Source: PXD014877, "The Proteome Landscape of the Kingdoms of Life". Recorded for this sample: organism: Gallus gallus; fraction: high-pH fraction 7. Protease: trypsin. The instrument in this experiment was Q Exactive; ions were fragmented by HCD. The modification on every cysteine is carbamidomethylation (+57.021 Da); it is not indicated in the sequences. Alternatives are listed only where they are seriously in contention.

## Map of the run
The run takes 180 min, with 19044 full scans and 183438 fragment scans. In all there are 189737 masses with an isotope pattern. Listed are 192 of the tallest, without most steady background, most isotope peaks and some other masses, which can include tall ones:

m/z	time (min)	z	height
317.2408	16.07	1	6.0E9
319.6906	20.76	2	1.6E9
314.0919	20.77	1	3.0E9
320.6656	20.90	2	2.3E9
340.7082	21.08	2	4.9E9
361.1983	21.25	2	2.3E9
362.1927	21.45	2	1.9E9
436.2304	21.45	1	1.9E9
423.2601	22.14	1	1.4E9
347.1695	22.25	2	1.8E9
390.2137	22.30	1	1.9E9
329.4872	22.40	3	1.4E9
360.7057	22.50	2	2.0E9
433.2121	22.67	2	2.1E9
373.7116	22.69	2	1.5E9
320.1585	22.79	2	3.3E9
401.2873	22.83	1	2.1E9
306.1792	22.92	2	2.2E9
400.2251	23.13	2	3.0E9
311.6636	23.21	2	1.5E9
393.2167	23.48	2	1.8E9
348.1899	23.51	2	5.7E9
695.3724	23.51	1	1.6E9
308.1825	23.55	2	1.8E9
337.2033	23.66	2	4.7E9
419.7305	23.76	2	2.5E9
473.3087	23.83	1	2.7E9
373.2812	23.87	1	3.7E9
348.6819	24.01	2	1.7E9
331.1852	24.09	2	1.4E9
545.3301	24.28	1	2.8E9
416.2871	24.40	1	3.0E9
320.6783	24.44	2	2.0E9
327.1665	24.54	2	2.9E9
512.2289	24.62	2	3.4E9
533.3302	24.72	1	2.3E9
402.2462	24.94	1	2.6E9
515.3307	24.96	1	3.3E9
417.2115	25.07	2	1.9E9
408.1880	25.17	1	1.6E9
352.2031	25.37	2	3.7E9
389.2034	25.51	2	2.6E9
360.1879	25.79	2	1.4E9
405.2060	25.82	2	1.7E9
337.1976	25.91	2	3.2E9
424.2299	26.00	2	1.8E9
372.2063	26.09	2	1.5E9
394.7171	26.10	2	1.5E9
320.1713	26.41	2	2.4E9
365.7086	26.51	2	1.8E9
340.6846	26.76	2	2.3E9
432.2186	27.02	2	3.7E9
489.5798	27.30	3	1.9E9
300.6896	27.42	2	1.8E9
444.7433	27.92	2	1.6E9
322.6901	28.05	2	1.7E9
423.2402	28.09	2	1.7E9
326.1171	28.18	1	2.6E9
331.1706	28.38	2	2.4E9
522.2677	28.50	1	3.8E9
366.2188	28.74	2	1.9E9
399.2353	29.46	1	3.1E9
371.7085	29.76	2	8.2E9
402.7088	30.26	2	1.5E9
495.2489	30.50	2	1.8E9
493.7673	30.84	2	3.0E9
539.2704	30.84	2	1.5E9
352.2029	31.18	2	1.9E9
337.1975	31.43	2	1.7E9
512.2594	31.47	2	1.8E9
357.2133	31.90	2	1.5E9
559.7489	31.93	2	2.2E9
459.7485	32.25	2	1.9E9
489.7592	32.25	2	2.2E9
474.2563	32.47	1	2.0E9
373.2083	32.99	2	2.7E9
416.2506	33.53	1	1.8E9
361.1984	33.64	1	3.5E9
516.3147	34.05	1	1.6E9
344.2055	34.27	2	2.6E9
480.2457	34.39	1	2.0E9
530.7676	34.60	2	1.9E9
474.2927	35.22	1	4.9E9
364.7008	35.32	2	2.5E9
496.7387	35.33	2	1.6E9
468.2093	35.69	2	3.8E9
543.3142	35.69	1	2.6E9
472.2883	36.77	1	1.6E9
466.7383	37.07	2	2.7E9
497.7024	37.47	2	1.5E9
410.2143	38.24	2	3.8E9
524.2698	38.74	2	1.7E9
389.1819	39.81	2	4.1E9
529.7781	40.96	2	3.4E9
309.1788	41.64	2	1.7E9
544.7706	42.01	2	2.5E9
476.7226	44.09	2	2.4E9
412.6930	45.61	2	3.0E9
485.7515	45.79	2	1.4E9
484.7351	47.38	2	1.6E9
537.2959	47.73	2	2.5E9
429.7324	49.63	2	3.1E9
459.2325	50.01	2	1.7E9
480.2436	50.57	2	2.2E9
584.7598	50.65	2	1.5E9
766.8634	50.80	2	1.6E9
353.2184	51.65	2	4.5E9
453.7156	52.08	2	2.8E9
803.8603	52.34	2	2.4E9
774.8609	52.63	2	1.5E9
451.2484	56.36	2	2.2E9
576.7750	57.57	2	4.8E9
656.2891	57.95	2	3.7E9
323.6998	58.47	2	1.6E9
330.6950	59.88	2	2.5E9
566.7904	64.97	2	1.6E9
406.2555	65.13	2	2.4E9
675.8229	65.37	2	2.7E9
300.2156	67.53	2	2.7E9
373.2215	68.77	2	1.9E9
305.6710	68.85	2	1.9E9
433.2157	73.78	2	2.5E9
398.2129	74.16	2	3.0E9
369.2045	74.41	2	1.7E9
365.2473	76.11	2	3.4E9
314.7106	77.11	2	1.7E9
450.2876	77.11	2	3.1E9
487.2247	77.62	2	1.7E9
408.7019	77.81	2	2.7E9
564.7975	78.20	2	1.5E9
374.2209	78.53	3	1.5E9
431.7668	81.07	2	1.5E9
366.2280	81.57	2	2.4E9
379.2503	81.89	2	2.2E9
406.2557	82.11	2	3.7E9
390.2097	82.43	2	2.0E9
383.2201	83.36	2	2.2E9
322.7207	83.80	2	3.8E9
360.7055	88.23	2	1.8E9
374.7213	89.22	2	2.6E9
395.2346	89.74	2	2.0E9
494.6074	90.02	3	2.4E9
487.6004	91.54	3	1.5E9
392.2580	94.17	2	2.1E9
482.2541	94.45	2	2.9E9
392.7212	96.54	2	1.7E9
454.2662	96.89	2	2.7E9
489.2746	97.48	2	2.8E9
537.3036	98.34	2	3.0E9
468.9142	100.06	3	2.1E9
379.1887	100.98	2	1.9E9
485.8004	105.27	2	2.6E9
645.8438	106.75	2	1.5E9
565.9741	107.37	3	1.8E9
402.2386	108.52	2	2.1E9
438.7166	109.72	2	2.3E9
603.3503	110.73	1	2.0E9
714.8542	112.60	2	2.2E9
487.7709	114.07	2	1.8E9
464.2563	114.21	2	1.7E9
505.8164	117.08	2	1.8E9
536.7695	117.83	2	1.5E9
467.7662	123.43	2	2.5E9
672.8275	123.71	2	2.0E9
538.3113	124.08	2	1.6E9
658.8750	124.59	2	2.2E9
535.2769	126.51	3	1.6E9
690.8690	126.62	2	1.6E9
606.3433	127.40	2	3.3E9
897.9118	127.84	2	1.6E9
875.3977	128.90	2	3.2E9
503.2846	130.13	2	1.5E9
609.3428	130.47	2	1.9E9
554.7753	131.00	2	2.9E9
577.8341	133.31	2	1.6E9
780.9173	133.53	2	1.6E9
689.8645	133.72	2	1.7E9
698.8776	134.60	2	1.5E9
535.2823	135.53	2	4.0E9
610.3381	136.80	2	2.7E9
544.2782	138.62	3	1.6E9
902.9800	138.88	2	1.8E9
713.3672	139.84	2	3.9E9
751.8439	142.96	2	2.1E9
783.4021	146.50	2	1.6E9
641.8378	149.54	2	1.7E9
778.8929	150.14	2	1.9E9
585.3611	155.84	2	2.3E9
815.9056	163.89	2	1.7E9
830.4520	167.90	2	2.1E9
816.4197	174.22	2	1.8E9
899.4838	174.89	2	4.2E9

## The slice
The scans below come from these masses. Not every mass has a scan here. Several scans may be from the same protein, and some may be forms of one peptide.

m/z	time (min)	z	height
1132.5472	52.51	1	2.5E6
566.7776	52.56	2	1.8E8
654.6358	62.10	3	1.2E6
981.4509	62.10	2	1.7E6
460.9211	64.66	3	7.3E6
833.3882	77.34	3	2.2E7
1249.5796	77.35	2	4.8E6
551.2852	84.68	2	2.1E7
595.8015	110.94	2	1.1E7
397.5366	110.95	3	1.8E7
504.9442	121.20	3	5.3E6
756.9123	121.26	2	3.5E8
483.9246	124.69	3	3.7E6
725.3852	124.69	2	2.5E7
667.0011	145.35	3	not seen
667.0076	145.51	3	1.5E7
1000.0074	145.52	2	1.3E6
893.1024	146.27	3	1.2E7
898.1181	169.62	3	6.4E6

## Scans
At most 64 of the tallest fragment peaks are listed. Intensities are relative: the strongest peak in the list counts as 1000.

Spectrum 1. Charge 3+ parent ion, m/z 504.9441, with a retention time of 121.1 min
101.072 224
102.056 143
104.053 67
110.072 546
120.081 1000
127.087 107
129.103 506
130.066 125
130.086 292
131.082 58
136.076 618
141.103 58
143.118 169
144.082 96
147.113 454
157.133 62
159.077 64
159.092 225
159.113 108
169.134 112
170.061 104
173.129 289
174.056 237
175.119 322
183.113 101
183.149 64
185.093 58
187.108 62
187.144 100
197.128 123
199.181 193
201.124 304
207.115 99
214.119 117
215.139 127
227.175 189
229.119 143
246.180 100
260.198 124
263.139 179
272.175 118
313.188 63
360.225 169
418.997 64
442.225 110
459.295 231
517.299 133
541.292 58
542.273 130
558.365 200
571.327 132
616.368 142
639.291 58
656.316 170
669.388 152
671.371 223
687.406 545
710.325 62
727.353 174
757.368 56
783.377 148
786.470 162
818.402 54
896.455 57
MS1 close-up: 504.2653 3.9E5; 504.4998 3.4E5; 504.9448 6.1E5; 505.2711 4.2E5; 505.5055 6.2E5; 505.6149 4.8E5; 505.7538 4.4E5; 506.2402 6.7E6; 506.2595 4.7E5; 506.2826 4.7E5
Assignments: y_1 +K 147.11, y_2 +V 246.18, y_3 +N 360.23, y_4 +V 459.30, y_5 +V 558.37, y_6 +E 687.41, y_7 +V 786.47, b_4 542.27, b_5 +N 656.32, b_6 +A 727.35, y_1-H2O 129.10, y_1-NH3 130.09, y_6-H2O 669.39, b_5-NH3 639.29, b_6-NH3 710.33, a_2 272.18, internal-VVN 313.19, Imm-Q 101.07, Imm-E 102.06, Imm-W 159.09
Putative peptide: WLNQNAVEVVNVK (secure)
From: adenosylhomocysteinase (AHCY, A0A8V0ZZJ0)

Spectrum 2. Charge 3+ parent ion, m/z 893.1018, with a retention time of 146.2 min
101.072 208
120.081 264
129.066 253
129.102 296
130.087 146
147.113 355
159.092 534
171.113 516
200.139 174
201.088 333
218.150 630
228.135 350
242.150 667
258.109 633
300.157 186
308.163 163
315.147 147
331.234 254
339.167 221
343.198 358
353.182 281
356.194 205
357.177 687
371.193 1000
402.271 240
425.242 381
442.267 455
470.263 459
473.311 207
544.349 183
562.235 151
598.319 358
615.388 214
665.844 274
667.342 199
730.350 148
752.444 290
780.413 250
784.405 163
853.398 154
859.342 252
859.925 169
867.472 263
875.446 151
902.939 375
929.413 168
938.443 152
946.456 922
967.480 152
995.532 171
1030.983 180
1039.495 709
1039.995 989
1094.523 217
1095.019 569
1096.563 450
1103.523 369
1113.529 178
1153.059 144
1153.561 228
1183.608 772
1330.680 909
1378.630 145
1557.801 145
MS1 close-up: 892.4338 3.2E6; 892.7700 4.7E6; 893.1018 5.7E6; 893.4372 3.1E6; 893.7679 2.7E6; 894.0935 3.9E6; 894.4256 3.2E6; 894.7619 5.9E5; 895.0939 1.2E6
Assignments: y_1 +K 147.11, y_2 +A 218.15, y_3 +I 331.23, y_4 +A 402.27, y_5 +A 473.31, y_6 +A 544.35, y_7 +A 615.39, y_8 +H 752.44, y_9 +D 867.47, y_10 +Q 995.53, y_12 +ST 1183.61, y_13 +F 1330.68, y_13++ 665.84, y_15 +NI 1557.80, y_17++ +SC 902.94, y_18++ +S 946.46, y_19++ +W 1039.50, y_20++ +Q 1103.52, y_21++ +V 1153.06, b_2 +LG 171.11, b_3 +A 242.15, b_4 +E 371.19, b_5 +V 470.26, b_6 +Q 598.32, b_7 +W 784.41, y_1-H2O 129.10, y_1-NH3 130.09, y_2-H2O 200.14, y_19-NH3++ 1030.98, y_20-H2O++ 1094.52, y_20-NH3++ 1095.02, b_4-H2O 353.18, a_4 343.20, a_5 442.27, internal-GA 129.07, internal-AE 201.09, internal-VQ 228.14, internal-GAE 258.11, internal-AEV 300.16, internal-QW 315.15, internal-EVQ-H2O 339.17, internal-EVQ 357.18, Imm-Q 101.07, Imm-F 120.08, Imm-W 159.09, y_19++ 13C 1040.00, y_21++ 13C 1153.56
Putative peptide: LGAEVQWSSCNIFSTQDHAAAAIAK as its M+2 isotope (secure)
From: adenosylhomocysteinase (AHCY, A0A8V0ZZJ0)

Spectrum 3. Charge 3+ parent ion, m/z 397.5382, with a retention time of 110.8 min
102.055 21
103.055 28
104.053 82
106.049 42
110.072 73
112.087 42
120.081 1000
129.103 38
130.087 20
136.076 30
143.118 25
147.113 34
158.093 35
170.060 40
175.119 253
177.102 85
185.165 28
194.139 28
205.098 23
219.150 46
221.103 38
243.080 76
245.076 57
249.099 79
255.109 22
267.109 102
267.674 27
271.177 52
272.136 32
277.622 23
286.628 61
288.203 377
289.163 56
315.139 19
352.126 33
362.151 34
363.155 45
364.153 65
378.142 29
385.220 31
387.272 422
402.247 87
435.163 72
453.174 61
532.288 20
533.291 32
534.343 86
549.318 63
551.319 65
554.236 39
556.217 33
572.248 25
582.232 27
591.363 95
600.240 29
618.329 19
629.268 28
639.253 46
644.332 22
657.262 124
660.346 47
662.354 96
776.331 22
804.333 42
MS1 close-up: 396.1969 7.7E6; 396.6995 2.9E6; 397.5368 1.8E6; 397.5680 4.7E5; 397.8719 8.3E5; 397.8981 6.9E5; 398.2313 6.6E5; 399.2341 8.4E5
Assignments: y_1 +R 175.12, y_2 +L 288.20, y_3 +V 387.27, y_3++ 194.14, y_4 +F 534.34, y_4++ 267.67, y_5 +G 591.36, b_2 +EH 267.11, b_4 +EG 453.17, b_5 +F 600.24, b_6 +G 657.26, b_7 +F 804.33, y_1-NH3 158.09, y_2-NH3 271.18, b_2-H2O 249.10, b_3-H2O 378.14, b_4-H2O 435.16, b_5-H2O 582.23, b_6-H2O 639.25, a_1 102.06, a_5 572.25, a_6 629.27, internal-GF-CO 177.10, internal-GF 205.10, Imm-H 110.07, Imm-R-NH3 112.09, Imm-F 120.08
Putative peptide: EHEGFGFVLR (secure)
From: SH3 and multiple ankyrin repeat domains protein 3 (SHANK3, A0A8V0XTB5)

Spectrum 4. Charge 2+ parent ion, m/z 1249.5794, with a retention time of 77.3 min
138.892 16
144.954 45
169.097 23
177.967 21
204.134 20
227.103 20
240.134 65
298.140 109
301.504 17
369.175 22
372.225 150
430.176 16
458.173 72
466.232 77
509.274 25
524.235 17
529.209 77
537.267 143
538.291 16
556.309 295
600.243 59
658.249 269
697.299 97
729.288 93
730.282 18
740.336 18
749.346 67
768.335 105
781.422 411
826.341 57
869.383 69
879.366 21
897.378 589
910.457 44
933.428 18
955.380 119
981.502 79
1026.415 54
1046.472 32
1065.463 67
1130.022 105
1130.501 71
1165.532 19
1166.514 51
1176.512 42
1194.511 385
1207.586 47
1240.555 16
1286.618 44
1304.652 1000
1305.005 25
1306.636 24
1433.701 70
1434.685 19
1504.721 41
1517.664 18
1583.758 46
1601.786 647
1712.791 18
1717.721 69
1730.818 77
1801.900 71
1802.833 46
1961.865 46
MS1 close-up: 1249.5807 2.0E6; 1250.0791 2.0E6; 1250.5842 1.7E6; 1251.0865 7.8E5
Assignments: y_2 +GK 204.13, y_4 +PA 372.23, y_6 +PS 556.31, y_8 +PQ 781.42, y_9 +E 910.46, y_10 +A 981.50, y_12 +PE 1207.59, y_13 +P 1304.65, y_14 +E 1433.70, y_15 +A 1504.72, y_16 +P 1601.79, y_17 +E 1730.82, y_19 +CA 1961.87, y_22++ +PEA 1130.02, y_23++ +A 1165.53, b_2 +PA 169.10, b_3 +A 240.13, b_5 +PE 466.23, b_6 +A 537.27, b_7 +C 697.30, b_8 +A 768.34, b_9 +E 897.38, b_11 +PA 1065.46, b_12 +E 1194.51, b_15 +PPE 1517.66, b_17 +AE 1717.72, y_6-H2O 538.29, y_13-H2O 1286.62, y_16-H2O 1583.76, y_17-H2O 1712.79, b_9-H2O 879.37, b_12-H2O 1176.51, a_6 509.27, a_8 740.34, a_9 869.38, a_12 1166.51, precursor-H2O++ 1240.56, internal-PE 227.10, internal-APE 298.14, internal-AAPE 369.18, internal-PEAC 458.17, internal-PPEAE 524.24, internal-PEACA 529.21, internal-PEACAE 658.25
Putative peptide: PAAPEACAEPAEPPEAEPQPSPAGK (secure)
From: SH3 and multiple ankyrin repeat domains protein 3 (SHANK3, A0A8V0XTB5)

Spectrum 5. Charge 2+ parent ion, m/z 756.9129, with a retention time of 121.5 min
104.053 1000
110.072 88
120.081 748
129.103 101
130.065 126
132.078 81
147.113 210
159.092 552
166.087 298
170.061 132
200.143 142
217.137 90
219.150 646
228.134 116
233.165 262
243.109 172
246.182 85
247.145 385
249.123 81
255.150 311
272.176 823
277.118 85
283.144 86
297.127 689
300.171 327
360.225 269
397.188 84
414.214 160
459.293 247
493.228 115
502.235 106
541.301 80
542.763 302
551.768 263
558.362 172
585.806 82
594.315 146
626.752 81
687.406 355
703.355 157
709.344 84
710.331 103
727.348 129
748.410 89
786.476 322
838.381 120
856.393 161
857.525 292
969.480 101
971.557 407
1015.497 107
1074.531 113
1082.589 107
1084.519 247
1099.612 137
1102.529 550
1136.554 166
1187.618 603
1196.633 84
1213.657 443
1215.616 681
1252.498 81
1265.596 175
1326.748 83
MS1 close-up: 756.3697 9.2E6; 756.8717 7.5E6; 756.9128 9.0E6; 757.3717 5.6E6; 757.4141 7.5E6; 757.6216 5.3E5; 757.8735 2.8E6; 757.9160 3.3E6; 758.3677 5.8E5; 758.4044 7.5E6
Same neutral mass as scan 1, in a different charge state and at about the same time. The peaks in common include that scan's b_6, y_1, y_2, y_3, y_4, y_5, y_6 and y_7.
Assignments: y_1 +K 147.11, y_2 +V 246.18, y_3 +N 360.23, y_4 +V 459.29, y_5 +V 558.36, y_6 +E 687.41, y_7 +V 786.48, y_9 +NA 971.56, y_10 +Q 1099.61, y_11 +N 1213.66, y_12 +L 1326.75, b_2 +WL 300.17, b_3 +N 414.21, b_6 +QNA 727.35, y_1-H2O 129.10, y_10-NH3 1082.59, y_10-H2O++ 541.30, y_11-NH3 1196.63, b_3-NH3 397.19, b_6-H2O 709.34, b_6-NH3 710.33, a_2 272.18, Imm-W 159.09
Putative peptide: WLNQNAVEVVNVK (secure)
From: adenosylhomocysteinase (AHCY, A0A8V0ZZJ0)

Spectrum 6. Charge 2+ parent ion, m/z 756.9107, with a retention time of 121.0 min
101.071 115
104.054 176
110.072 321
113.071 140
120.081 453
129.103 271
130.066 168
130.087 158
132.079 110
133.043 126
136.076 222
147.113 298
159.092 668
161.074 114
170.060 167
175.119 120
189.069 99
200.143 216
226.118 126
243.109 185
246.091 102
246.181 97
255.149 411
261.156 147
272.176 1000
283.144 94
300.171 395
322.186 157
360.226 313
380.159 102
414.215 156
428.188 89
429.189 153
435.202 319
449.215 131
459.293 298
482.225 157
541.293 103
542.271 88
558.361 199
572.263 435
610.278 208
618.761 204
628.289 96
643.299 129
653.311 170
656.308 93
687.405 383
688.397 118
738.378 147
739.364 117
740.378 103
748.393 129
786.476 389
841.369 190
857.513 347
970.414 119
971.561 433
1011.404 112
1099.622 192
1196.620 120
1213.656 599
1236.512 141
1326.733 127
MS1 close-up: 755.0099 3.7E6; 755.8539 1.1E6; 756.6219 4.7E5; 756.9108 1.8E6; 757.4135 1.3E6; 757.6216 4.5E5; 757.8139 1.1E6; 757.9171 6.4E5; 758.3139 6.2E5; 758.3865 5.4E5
The same neutral mass as scan 1, in a different charge state and at about the same time. Recurring here: scan 1's b_5, y_1, y_2, y_3, y_4, y_5, y_6 and y_7.
Assignments: y_1 +K 147.11, y_2 +V 246.18, y_3 +N 360.23, y_4 +V 459.29, y_5 +V 558.36, y_6 +E 687.41, y_7 +V 786.48, y_8 +A 857.51, y_9 +N 971.56, y_10 +Q 1099.62, y_11 +N 1213.66, y_12 +L 1326.73, b_2 +WL 300.17, b_3 +N 414.22, b_4 +Q 542.27, b_5 +N 656.31, y_1-H2O 129.10, y_1-NH3 130.09, y_11-NH3 1196.62, a_2 272.18, precursor-NH3++ 748.39, internal-NQ 243.11, internal-NQNA 428.19, Imm-Q 101.07, Imm-W 159.09
Putative peptide: WLNQNAVEVVNVK (secure)
From: adenosylhomocysteinase (AHCY, A0A8V0ZZJ0)

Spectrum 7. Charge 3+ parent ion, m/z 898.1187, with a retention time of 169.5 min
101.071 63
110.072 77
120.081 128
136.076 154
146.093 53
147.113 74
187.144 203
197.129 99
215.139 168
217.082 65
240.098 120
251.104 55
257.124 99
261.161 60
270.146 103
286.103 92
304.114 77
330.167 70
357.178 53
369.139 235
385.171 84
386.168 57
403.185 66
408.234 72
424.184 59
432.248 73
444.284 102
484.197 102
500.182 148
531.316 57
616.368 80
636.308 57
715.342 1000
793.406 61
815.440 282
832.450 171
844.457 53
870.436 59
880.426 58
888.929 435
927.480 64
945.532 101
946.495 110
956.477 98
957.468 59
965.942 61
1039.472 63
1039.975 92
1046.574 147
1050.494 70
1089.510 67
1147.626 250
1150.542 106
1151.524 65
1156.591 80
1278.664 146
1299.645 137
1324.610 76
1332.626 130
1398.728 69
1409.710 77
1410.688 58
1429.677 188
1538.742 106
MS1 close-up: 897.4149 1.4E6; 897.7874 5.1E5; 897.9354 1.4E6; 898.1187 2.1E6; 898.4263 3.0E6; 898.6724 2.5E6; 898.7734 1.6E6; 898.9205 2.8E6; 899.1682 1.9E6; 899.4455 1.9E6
Assignments: y_7 815.44, y_12 1332.63, y_13 +P 1429.68, y_13++ 715.34, b_3-H2O 270.15, b_9-H2O 844.46, internal-EGTP 385.17, Imm-Q 101.07, Imm-F 120.08
Putative peptide: STVFLSVGAIEGTPPSSDMPSLQQSR as its M+1 isotope (uncertain)
From: SH3 and multiple ankyrin repeat domains protein 3 (SHANK3, A0A8V0XTB5), if the peptide is right

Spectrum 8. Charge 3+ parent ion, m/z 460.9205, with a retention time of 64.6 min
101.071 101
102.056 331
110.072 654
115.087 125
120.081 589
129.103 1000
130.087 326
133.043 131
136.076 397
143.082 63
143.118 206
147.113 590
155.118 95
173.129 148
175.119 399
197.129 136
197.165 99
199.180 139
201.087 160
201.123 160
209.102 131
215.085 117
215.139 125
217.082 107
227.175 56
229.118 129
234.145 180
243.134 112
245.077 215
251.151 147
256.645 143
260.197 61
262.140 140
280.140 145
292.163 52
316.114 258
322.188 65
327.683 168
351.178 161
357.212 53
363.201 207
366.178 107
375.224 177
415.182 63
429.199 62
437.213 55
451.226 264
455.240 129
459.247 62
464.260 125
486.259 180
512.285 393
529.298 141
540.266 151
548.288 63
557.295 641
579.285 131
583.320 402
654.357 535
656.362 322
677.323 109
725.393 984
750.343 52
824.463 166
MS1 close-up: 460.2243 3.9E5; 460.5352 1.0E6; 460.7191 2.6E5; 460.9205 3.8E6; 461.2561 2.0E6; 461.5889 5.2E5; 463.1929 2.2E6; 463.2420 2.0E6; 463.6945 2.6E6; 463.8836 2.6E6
Assignments: y_1 +K 147.11, y_2 +D 262.14, y_3 +L 375.22, y_4 +H 512.29, y_4++ 256.65, y_5 +A 583.32, y_5++ 292.16, y_6 +A 654.36, y_6++ 327.68, y_7 +A 725.39, y_7++ 363.20, y_8 +V 824.46, b_3 +KLD 357.21, b_4 +E 486.26, b_5 +A 557.30, b_6 +V 656.36, y_1-H2O 129.10, y_1-NH3 130.09, b_5-NH3 540.27, a_5 529.30, internal-AA-CO 115.09, internal-AA 143.08, internal-EA 201.09, internal-LD-CO 201.12, internal-AH 209.10, internal-DE-CO 217.08, internal-LD 229.12, internal-DE 245.08, internal-HL 251.15, internal-AAH 280.14, internal-DEA 316.11, internal-AHL 322.19, internal-AAAH 351.18, internal-HLD 366.18, internal-DEAV 415.18, internal-LDEA 429.20, internal-AHLD 437.21, Imm-E 102.06, Imm-H 110.07
Putative peptide: KLDEAVAAAHLDK (secure)
From: adenosylhomocysteinase (AHCY, A0A8V0ZZJ0)

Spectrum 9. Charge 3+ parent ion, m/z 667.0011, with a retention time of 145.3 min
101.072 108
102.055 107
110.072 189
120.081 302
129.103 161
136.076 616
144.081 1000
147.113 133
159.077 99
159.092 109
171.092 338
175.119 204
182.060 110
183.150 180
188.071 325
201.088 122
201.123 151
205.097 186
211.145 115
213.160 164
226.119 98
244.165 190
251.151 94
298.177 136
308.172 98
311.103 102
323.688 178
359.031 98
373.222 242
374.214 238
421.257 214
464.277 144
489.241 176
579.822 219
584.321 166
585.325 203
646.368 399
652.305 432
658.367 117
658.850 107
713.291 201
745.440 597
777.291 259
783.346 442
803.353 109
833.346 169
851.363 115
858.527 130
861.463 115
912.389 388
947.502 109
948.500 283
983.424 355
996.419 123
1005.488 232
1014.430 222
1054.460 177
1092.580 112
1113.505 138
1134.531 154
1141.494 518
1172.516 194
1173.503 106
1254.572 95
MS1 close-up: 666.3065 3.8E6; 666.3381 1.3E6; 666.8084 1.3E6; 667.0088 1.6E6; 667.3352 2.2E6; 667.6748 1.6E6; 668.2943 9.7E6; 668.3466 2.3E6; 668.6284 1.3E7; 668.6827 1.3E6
Assignments: y_1 +R 175.12, y_3 +QA 374.21, y_4 +D 489.24, y_5 +Y 652.31, y_6 +M 783.35, y_7 +E 912.39, y_8 +A 983.42, y_9 +A 1054.46, y_10 +S 1141.49, y_11 +I 1254.57, b_2 +LH 251.15, b_3 +G 308.17, b_4 +L 421.26, b_6 +PQ 646.37, b_6++ 323.69, b_7 +V 745.44, b_7++ 373.22, b_8 +I 858.53, b_9-H2O++ 464.28, internal-SA 159.08, internal-LP-CO 183.15, internal-AE 201.09, internal-IS 201.12, internal-LP 211.15, internal-VI 213.16, internal-PQ 226.12, Imm-Q 101.07, Imm-E 102.06, Imm-H 110.07, Imm-Y 136.08
Putative peptide: LHGLPQVISAAEMYDQAR (probable)
From: SH3 and multiple ankyrin repeat domains protein 3 (SHANK3, A0A8V0XTB5)

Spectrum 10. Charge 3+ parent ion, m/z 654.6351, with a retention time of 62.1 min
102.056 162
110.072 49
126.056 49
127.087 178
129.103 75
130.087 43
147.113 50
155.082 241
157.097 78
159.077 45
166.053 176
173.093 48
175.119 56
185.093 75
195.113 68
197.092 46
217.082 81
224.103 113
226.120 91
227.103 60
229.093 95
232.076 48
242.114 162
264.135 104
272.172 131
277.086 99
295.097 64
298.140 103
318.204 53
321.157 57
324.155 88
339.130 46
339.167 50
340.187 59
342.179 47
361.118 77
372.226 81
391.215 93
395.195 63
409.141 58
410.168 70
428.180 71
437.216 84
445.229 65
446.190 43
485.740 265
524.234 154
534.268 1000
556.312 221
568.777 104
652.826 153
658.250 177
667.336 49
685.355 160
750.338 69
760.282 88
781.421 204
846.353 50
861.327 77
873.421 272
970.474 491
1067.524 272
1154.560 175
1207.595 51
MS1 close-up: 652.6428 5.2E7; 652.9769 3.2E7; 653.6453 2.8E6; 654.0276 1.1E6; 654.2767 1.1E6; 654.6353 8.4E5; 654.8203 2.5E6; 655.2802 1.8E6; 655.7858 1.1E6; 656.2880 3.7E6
Relative to scan 4, the neutral mass is about 536.26 Da lighter. Recurring here: that scan's y_4, y_6, y_8 and y_12. Moved by the same mass: scan 4's b_8 to 232.08 (b_2 here), b_9 to 361.12 (b_3 here), b_12 to 658.25 (b_6 here).
Assignments: y_1 +K 147.11, y_4 +PAG 372.23, y_6 +PS 556.31, y_8 +PQ 781.42, y_8++ 391.22, y_12 1207.60, y_13++ +P 652.83, b_2 +CA 232.08, b_3 +E 361.12, b_6 +PAE 658.25, y_1-H2O 129.10, y_1-NH3 130.09, y_7-NH3 667.34, Imm-E 102.06
Putative peptide: CAEPAEPPEAEPQPSPAGK (probable)
From: SH3 and multiple ankyrin repeat domains protein 3 (SHANK3, A0A8V0XTB5)

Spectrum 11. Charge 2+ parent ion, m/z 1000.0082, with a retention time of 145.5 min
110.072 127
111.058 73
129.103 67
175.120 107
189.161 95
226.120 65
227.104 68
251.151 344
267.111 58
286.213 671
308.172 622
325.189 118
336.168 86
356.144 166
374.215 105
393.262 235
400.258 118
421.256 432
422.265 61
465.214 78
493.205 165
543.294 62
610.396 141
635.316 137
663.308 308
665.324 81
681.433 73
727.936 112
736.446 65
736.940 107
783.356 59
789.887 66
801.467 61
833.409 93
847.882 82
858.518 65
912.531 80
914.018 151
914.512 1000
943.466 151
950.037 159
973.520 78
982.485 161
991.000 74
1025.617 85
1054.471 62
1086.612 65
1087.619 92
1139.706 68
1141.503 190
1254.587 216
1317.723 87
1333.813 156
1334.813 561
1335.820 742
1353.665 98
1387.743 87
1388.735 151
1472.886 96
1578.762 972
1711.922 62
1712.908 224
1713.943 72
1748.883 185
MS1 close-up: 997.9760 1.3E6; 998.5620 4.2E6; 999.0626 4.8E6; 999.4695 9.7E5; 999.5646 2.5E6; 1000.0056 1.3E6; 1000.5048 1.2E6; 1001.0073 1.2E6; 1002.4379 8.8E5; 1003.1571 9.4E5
The same neutral mass as scan 9, in a different charge state and at about the same time. Shared peaks include that scan's b_4, b_8, y_1, y_3, y_6, y_9, y_10 and y_11.
Assignments: y_1 +R 175.12, y_3 +QA 374.22, y_6 +MYD 783.36, y_9 +AAE 1054.47, y_10 +S 1141.50, y_11 +I 1254.59, y_12 +V 1353.67, y_14 +PQ 1578.76, y_14++ 789.89, y_16 +GL 1748.88, y_17++ +H 943.47, b_2 +LH 251.15, b_3 +G 308.17, b_4 +L 421.26, b_8 858.52, b_11 +SAA 1087.62, a_4 393.26, precursor-H2O++ 991.00, internal-PQV 325.19, Imm-H 110.07
Putative peptide: LHGLPQVISAAEMYDQAR (secure)
From: SH3 and multiple ankyrin repeat domains protein 3 (SHANK3, A0A8V0XTB5)

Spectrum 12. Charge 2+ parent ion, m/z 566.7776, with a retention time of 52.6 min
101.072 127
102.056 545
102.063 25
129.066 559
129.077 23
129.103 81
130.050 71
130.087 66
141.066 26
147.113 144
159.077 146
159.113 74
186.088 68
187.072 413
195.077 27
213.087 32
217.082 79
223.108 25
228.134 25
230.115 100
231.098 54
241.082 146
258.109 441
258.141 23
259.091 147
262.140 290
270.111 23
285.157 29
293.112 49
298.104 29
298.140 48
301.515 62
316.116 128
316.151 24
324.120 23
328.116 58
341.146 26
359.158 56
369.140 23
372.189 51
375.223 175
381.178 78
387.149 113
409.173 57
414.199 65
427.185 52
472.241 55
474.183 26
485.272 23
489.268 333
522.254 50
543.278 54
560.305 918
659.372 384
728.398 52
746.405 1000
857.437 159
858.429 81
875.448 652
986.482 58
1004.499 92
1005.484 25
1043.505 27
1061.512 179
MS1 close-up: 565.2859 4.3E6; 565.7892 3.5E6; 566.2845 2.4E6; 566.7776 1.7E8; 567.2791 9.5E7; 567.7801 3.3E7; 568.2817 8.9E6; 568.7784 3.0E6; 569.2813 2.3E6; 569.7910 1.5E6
Assignments: y_1 +K 147.11, y_2 +D 262.14, y_3 +L 375.22, y_4 +N 489.27, y_5 +A 560.31, y_6 +V 659.37, y_7 +S 746.41, y_8 +E 875.45, y_9 +E 1004.50, y_10 +G 1061.51, b_2 +AG 129.07, b_3 +E 258.11, b_4 +E 387.15, b_5 +S 474.18, y_1-H2O 129.10, y_1-NH3 130.09, y_4-NH3 472.24, y_5-NH3 543.28, y_7-H2O 728.40, y_8-H2O 857.44, y_8-NH3 858.43, y_9-H2O 986.48, y_10-H2O 1043.51, y_10-H2O++ 522.25, b_4-H2O 369.14, a_2 101.07, a_3 230.12, a_4 359.16, internal-GE-CO 159.08, internal-AN 186.09, internal-GE 187.07, internal-ES 217.08, internal-NL 228.13, internal-EE-CO 231.10, internal-EE-H2O 241.08, internal-EE 259.09, internal-VAN 285.16, internal-GEE-H2O 298.10, internal-ESV-H2O 298.14, internal-GEE 316.12, internal-ESV 316.15, internal-SVAN 372.19, internal-ANLD 414.20, Imm-E 102.06
Putative peptide: AGEESVANLDK (secure)
From: Succinate dehydrogenase [ubiquinone] flavoprotein subunit, mitochondrial (SDHA, Q9YHT1)

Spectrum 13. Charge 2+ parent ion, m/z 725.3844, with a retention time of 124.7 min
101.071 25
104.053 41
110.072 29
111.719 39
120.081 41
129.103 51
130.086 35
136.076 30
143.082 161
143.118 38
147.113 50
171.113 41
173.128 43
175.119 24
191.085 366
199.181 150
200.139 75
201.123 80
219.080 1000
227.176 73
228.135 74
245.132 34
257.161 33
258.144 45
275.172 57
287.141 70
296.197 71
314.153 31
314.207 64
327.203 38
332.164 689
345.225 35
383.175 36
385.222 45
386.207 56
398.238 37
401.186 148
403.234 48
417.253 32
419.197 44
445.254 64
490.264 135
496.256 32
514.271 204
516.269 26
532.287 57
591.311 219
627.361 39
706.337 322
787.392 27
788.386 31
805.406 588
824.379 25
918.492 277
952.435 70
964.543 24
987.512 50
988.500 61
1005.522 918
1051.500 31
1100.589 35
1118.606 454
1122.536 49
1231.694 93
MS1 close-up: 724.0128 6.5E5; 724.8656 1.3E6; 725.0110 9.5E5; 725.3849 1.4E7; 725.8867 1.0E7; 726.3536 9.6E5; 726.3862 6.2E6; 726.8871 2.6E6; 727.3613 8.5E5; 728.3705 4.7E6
Assignments: y_1 +K 147.11, y_2 +Q 275.17, y_3 +Q 403.23, y_4 +S 490.26, y_5 +T 591.31, y_6 +D 706.34, y_7 +V 805.41, y_8 +I 918.49, y_9 +S 1005.52, y_10 +I 1118.61, y_11 +I 1231.69, b_2 +SM 219.08, b_3 +I 332.16, b_5 +IS 532.29, y_1-H2O 129.10, y_1-NH3 130.09, y_2-H2O 257.16, y_2-NH3 258.14, y_3-H2O 385.22, y_3-NH3 386.21, y_7-H2O 787.39, y_7-NH3 788.39, y_9-H2O 987.51, y_9-NH3 988.50, y_10-H2O 1100.59, b_3-H2O 314.15, b_5-H2O 514.27, b_6-H2O 627.36, a_2 191.09, internal-IS-CO 173.13, internal-II-CO 199.18, internal-IS 201.12, internal-II 227.18, internal-MI 245.13, internal-IIS-H2O 296.20, internal-IIS 314.21, Imm-Q 101.07, Imm-M 104.05
Putative peptide: SMIISIVDTSQQK (secure)
From: SH3 and multiple ankyrin repeat domains protein 3 (SHANK3, A0A8V0XTB5)

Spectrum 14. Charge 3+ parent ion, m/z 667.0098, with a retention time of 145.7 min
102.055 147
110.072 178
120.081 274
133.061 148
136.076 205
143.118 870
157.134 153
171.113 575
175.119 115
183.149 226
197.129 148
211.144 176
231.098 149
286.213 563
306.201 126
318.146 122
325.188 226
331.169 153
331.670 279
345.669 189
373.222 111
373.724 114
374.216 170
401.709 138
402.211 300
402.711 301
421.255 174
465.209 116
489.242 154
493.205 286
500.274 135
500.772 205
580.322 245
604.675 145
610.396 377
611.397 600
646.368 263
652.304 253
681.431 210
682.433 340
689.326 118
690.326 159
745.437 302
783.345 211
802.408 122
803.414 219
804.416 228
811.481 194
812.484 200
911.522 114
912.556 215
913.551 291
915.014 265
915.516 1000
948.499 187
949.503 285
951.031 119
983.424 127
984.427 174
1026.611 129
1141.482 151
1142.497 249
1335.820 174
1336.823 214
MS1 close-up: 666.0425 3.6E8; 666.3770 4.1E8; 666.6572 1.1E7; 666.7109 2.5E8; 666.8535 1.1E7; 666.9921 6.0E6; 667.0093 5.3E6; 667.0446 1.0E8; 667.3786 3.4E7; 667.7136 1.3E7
Same neutral mass as scan 11, in a different charge state and at about the same time. Shared peaks include that scan's b_4, y_1, y_3 and y_6.
Assignments: y_1 +R 175.12, y_3 +QA 374.22, y_4 +D 489.24, y_5 +Y 652.30, y_6 +M 783.35, y_8 +AE 983.42, b_4 421.26, b_6 +PQ 646.37, b_7 +V 745.44, b_7++ 373.22, y_5-NH3++ 318.15, Imm-E 102.06, Imm-H 110.07, Imm-Y 136.08
Putative peptide: LHGLPQVISAAEMYDQAR (secure)
From: SH3 and multiple ankyrin repeat domains protein 3 (SHANK3, A0A8V0XTB5)

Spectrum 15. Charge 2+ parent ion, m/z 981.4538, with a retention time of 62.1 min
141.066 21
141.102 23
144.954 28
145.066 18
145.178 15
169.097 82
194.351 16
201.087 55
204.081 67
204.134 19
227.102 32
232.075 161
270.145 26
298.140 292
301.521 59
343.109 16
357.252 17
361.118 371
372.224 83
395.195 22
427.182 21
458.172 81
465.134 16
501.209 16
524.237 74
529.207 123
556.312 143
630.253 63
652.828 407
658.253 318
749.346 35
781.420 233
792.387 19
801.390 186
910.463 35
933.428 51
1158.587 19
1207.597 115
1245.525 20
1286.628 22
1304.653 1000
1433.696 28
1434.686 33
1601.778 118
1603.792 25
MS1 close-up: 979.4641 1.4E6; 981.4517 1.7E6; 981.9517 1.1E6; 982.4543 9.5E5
Same neutral mass as scan 10, at another charge and at about the same time. Shared peaks include that scan's b_2, b_3, b_6, y_4, y_6, y_8, y_12 and y_13++.
Assignments: y_2 +GK 204.13, y_4 +PA 372.22, y_6 +PS 556.31, y_8 +PQ 781.42, y_9 +E 910.46, y_12 +PEA 1207.60, y_13 +P 1304.65, y_13++ 652.83, y_14 +E 1433.70, y_16 +PA 1601.78, y_16++ 801.39, b_2 +CA 232.08, b_3 +E 361.12, b_4 +P 458.17, b_5 +A 529.21, b_6 +E 658.25, y_13-H2O 1286.63, y_16-H2O++ 792.39, b_3-H2O 343.11, a_2 204.08, a_5 501.21, a_6 630.25, internal-PA-CO 141.10, internal-PA 169.10, internal-AE 201.09, internal-EP 227.10, internal-AEP 298.14, internal-PAEP 395.20, internal-EPAE 427.18, internal-PPEAE 524.24
Putative peptide: CAEPAEPPEAEPQPSPAGK (secure)
From: SH3 and multiple ankyrin repeat domains protein 3 (SHANK3, A0A8V0XTB5)

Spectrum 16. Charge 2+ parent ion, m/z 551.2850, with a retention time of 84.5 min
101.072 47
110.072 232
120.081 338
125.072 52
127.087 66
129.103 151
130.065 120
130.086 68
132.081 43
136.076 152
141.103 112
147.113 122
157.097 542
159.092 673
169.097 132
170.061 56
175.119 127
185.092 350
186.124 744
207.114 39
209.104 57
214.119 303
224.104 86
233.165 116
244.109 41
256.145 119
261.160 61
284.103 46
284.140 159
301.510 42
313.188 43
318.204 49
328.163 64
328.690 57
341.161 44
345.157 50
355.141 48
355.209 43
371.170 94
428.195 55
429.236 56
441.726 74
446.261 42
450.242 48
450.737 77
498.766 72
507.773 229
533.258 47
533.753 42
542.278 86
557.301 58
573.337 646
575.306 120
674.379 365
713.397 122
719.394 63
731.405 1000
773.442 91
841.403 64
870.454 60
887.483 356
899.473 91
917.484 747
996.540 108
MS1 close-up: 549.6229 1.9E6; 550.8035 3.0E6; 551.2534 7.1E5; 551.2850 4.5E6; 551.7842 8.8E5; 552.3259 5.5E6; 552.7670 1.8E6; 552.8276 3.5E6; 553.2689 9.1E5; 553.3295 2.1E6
Assignments: y_1 +R 175.12, y_5 573.34, y_6 +T 674.38, y_7 +G 731.41, y_8 +W 917.48, y_9++ +P 507.77, b_2 +SP 185.09, b_3 +W 371.17, b_4 +G 428.20, y_6-H2O++ 328.69, y_7-H2O 713.40, y_8-H2O 899.47, y_8-H2O++ 450.24, y_8-NH3++ 450.74, y_9-H2O++ 498.77, a_2 157.10, precursor-H2O++ 542.28, internal-WG 244.11, internal-PW-CO 256.15, internal-PW 284.14, internal-PWG 341.16, internal-WGT 345.16, Imm-W 159.09
Putative peptide: SPWGTPSTLR (probable)
From: SH3 and multiple ankyrin repeat domains protein 3 (SHANK3, A0A8V0XTB5)

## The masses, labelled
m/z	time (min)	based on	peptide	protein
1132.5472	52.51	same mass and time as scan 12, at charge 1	AGEESVANLDK	SDHA
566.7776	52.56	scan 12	AGEESVANLDK	SDHA
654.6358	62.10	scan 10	CAEPAEPPEAEPQPSPAGK	SHANK3
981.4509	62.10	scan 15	CAEPAEPPEAEPQPSPAGK	SHANK3
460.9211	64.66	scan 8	KLDEAVAAAHLDK	AHCY
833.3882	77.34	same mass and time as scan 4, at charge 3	PAAPEACAEPAEPPEAEPQPSPAGK	SHANK3
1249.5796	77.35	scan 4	PAAPEACAEPAEPPEAEPQPSPAGK	SHANK3
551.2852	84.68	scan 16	SPWGTPSTLR	SHANK3
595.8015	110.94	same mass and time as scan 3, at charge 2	EHEGFGFVLR	SHANK3
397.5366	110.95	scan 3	EHEGFGFVLR	SHANK3
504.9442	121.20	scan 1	WLNQNAVEVVNVK	AHCY
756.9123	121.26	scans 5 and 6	WLNQNAVEVVNVK	AHCY
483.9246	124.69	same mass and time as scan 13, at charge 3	SMIISIVDTSQQK	SHANK3
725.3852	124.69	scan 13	SMIISIVDTSQQK	SHANK3
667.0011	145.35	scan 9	LHGLPQVISAAEMYDQAR	SHANK3
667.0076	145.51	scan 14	LHGLPQVISAAEMYDQAR	SHANK3
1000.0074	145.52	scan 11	LHGLPQVISAAEMYDQAR	SHANK3
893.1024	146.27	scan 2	LGAEVQWSSCNIFSTQDHAAAAIAK as its M+2 isotope	AHCY
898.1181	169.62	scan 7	STVFLSVGAIEGTPPSSDMPSLQQSR as its M+1 isotope (uncertain)	SHANK3, if the peptide is right

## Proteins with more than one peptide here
- Scans 1, 2, 5, 6 and 8: 3 peptides of adenosylhomocysteinase (AHCY, A0A8V0ZZJ0). These scans cover residues 70-94, 311-323 and 377-389 of its 420 residues.
- Scans 3, 4, 9, 10, 11, 13, 14, 15 and 16: 6 peptides of SH3 and multiple ankyrin repeat domains protein 3 (SHANK3, A0A8V0XTB5). These scans cover residues 570-579, 851-868, 1154-1163, 1185-1197 and 1223-1247 of its 1710 residues. Scan 7 may belong here too.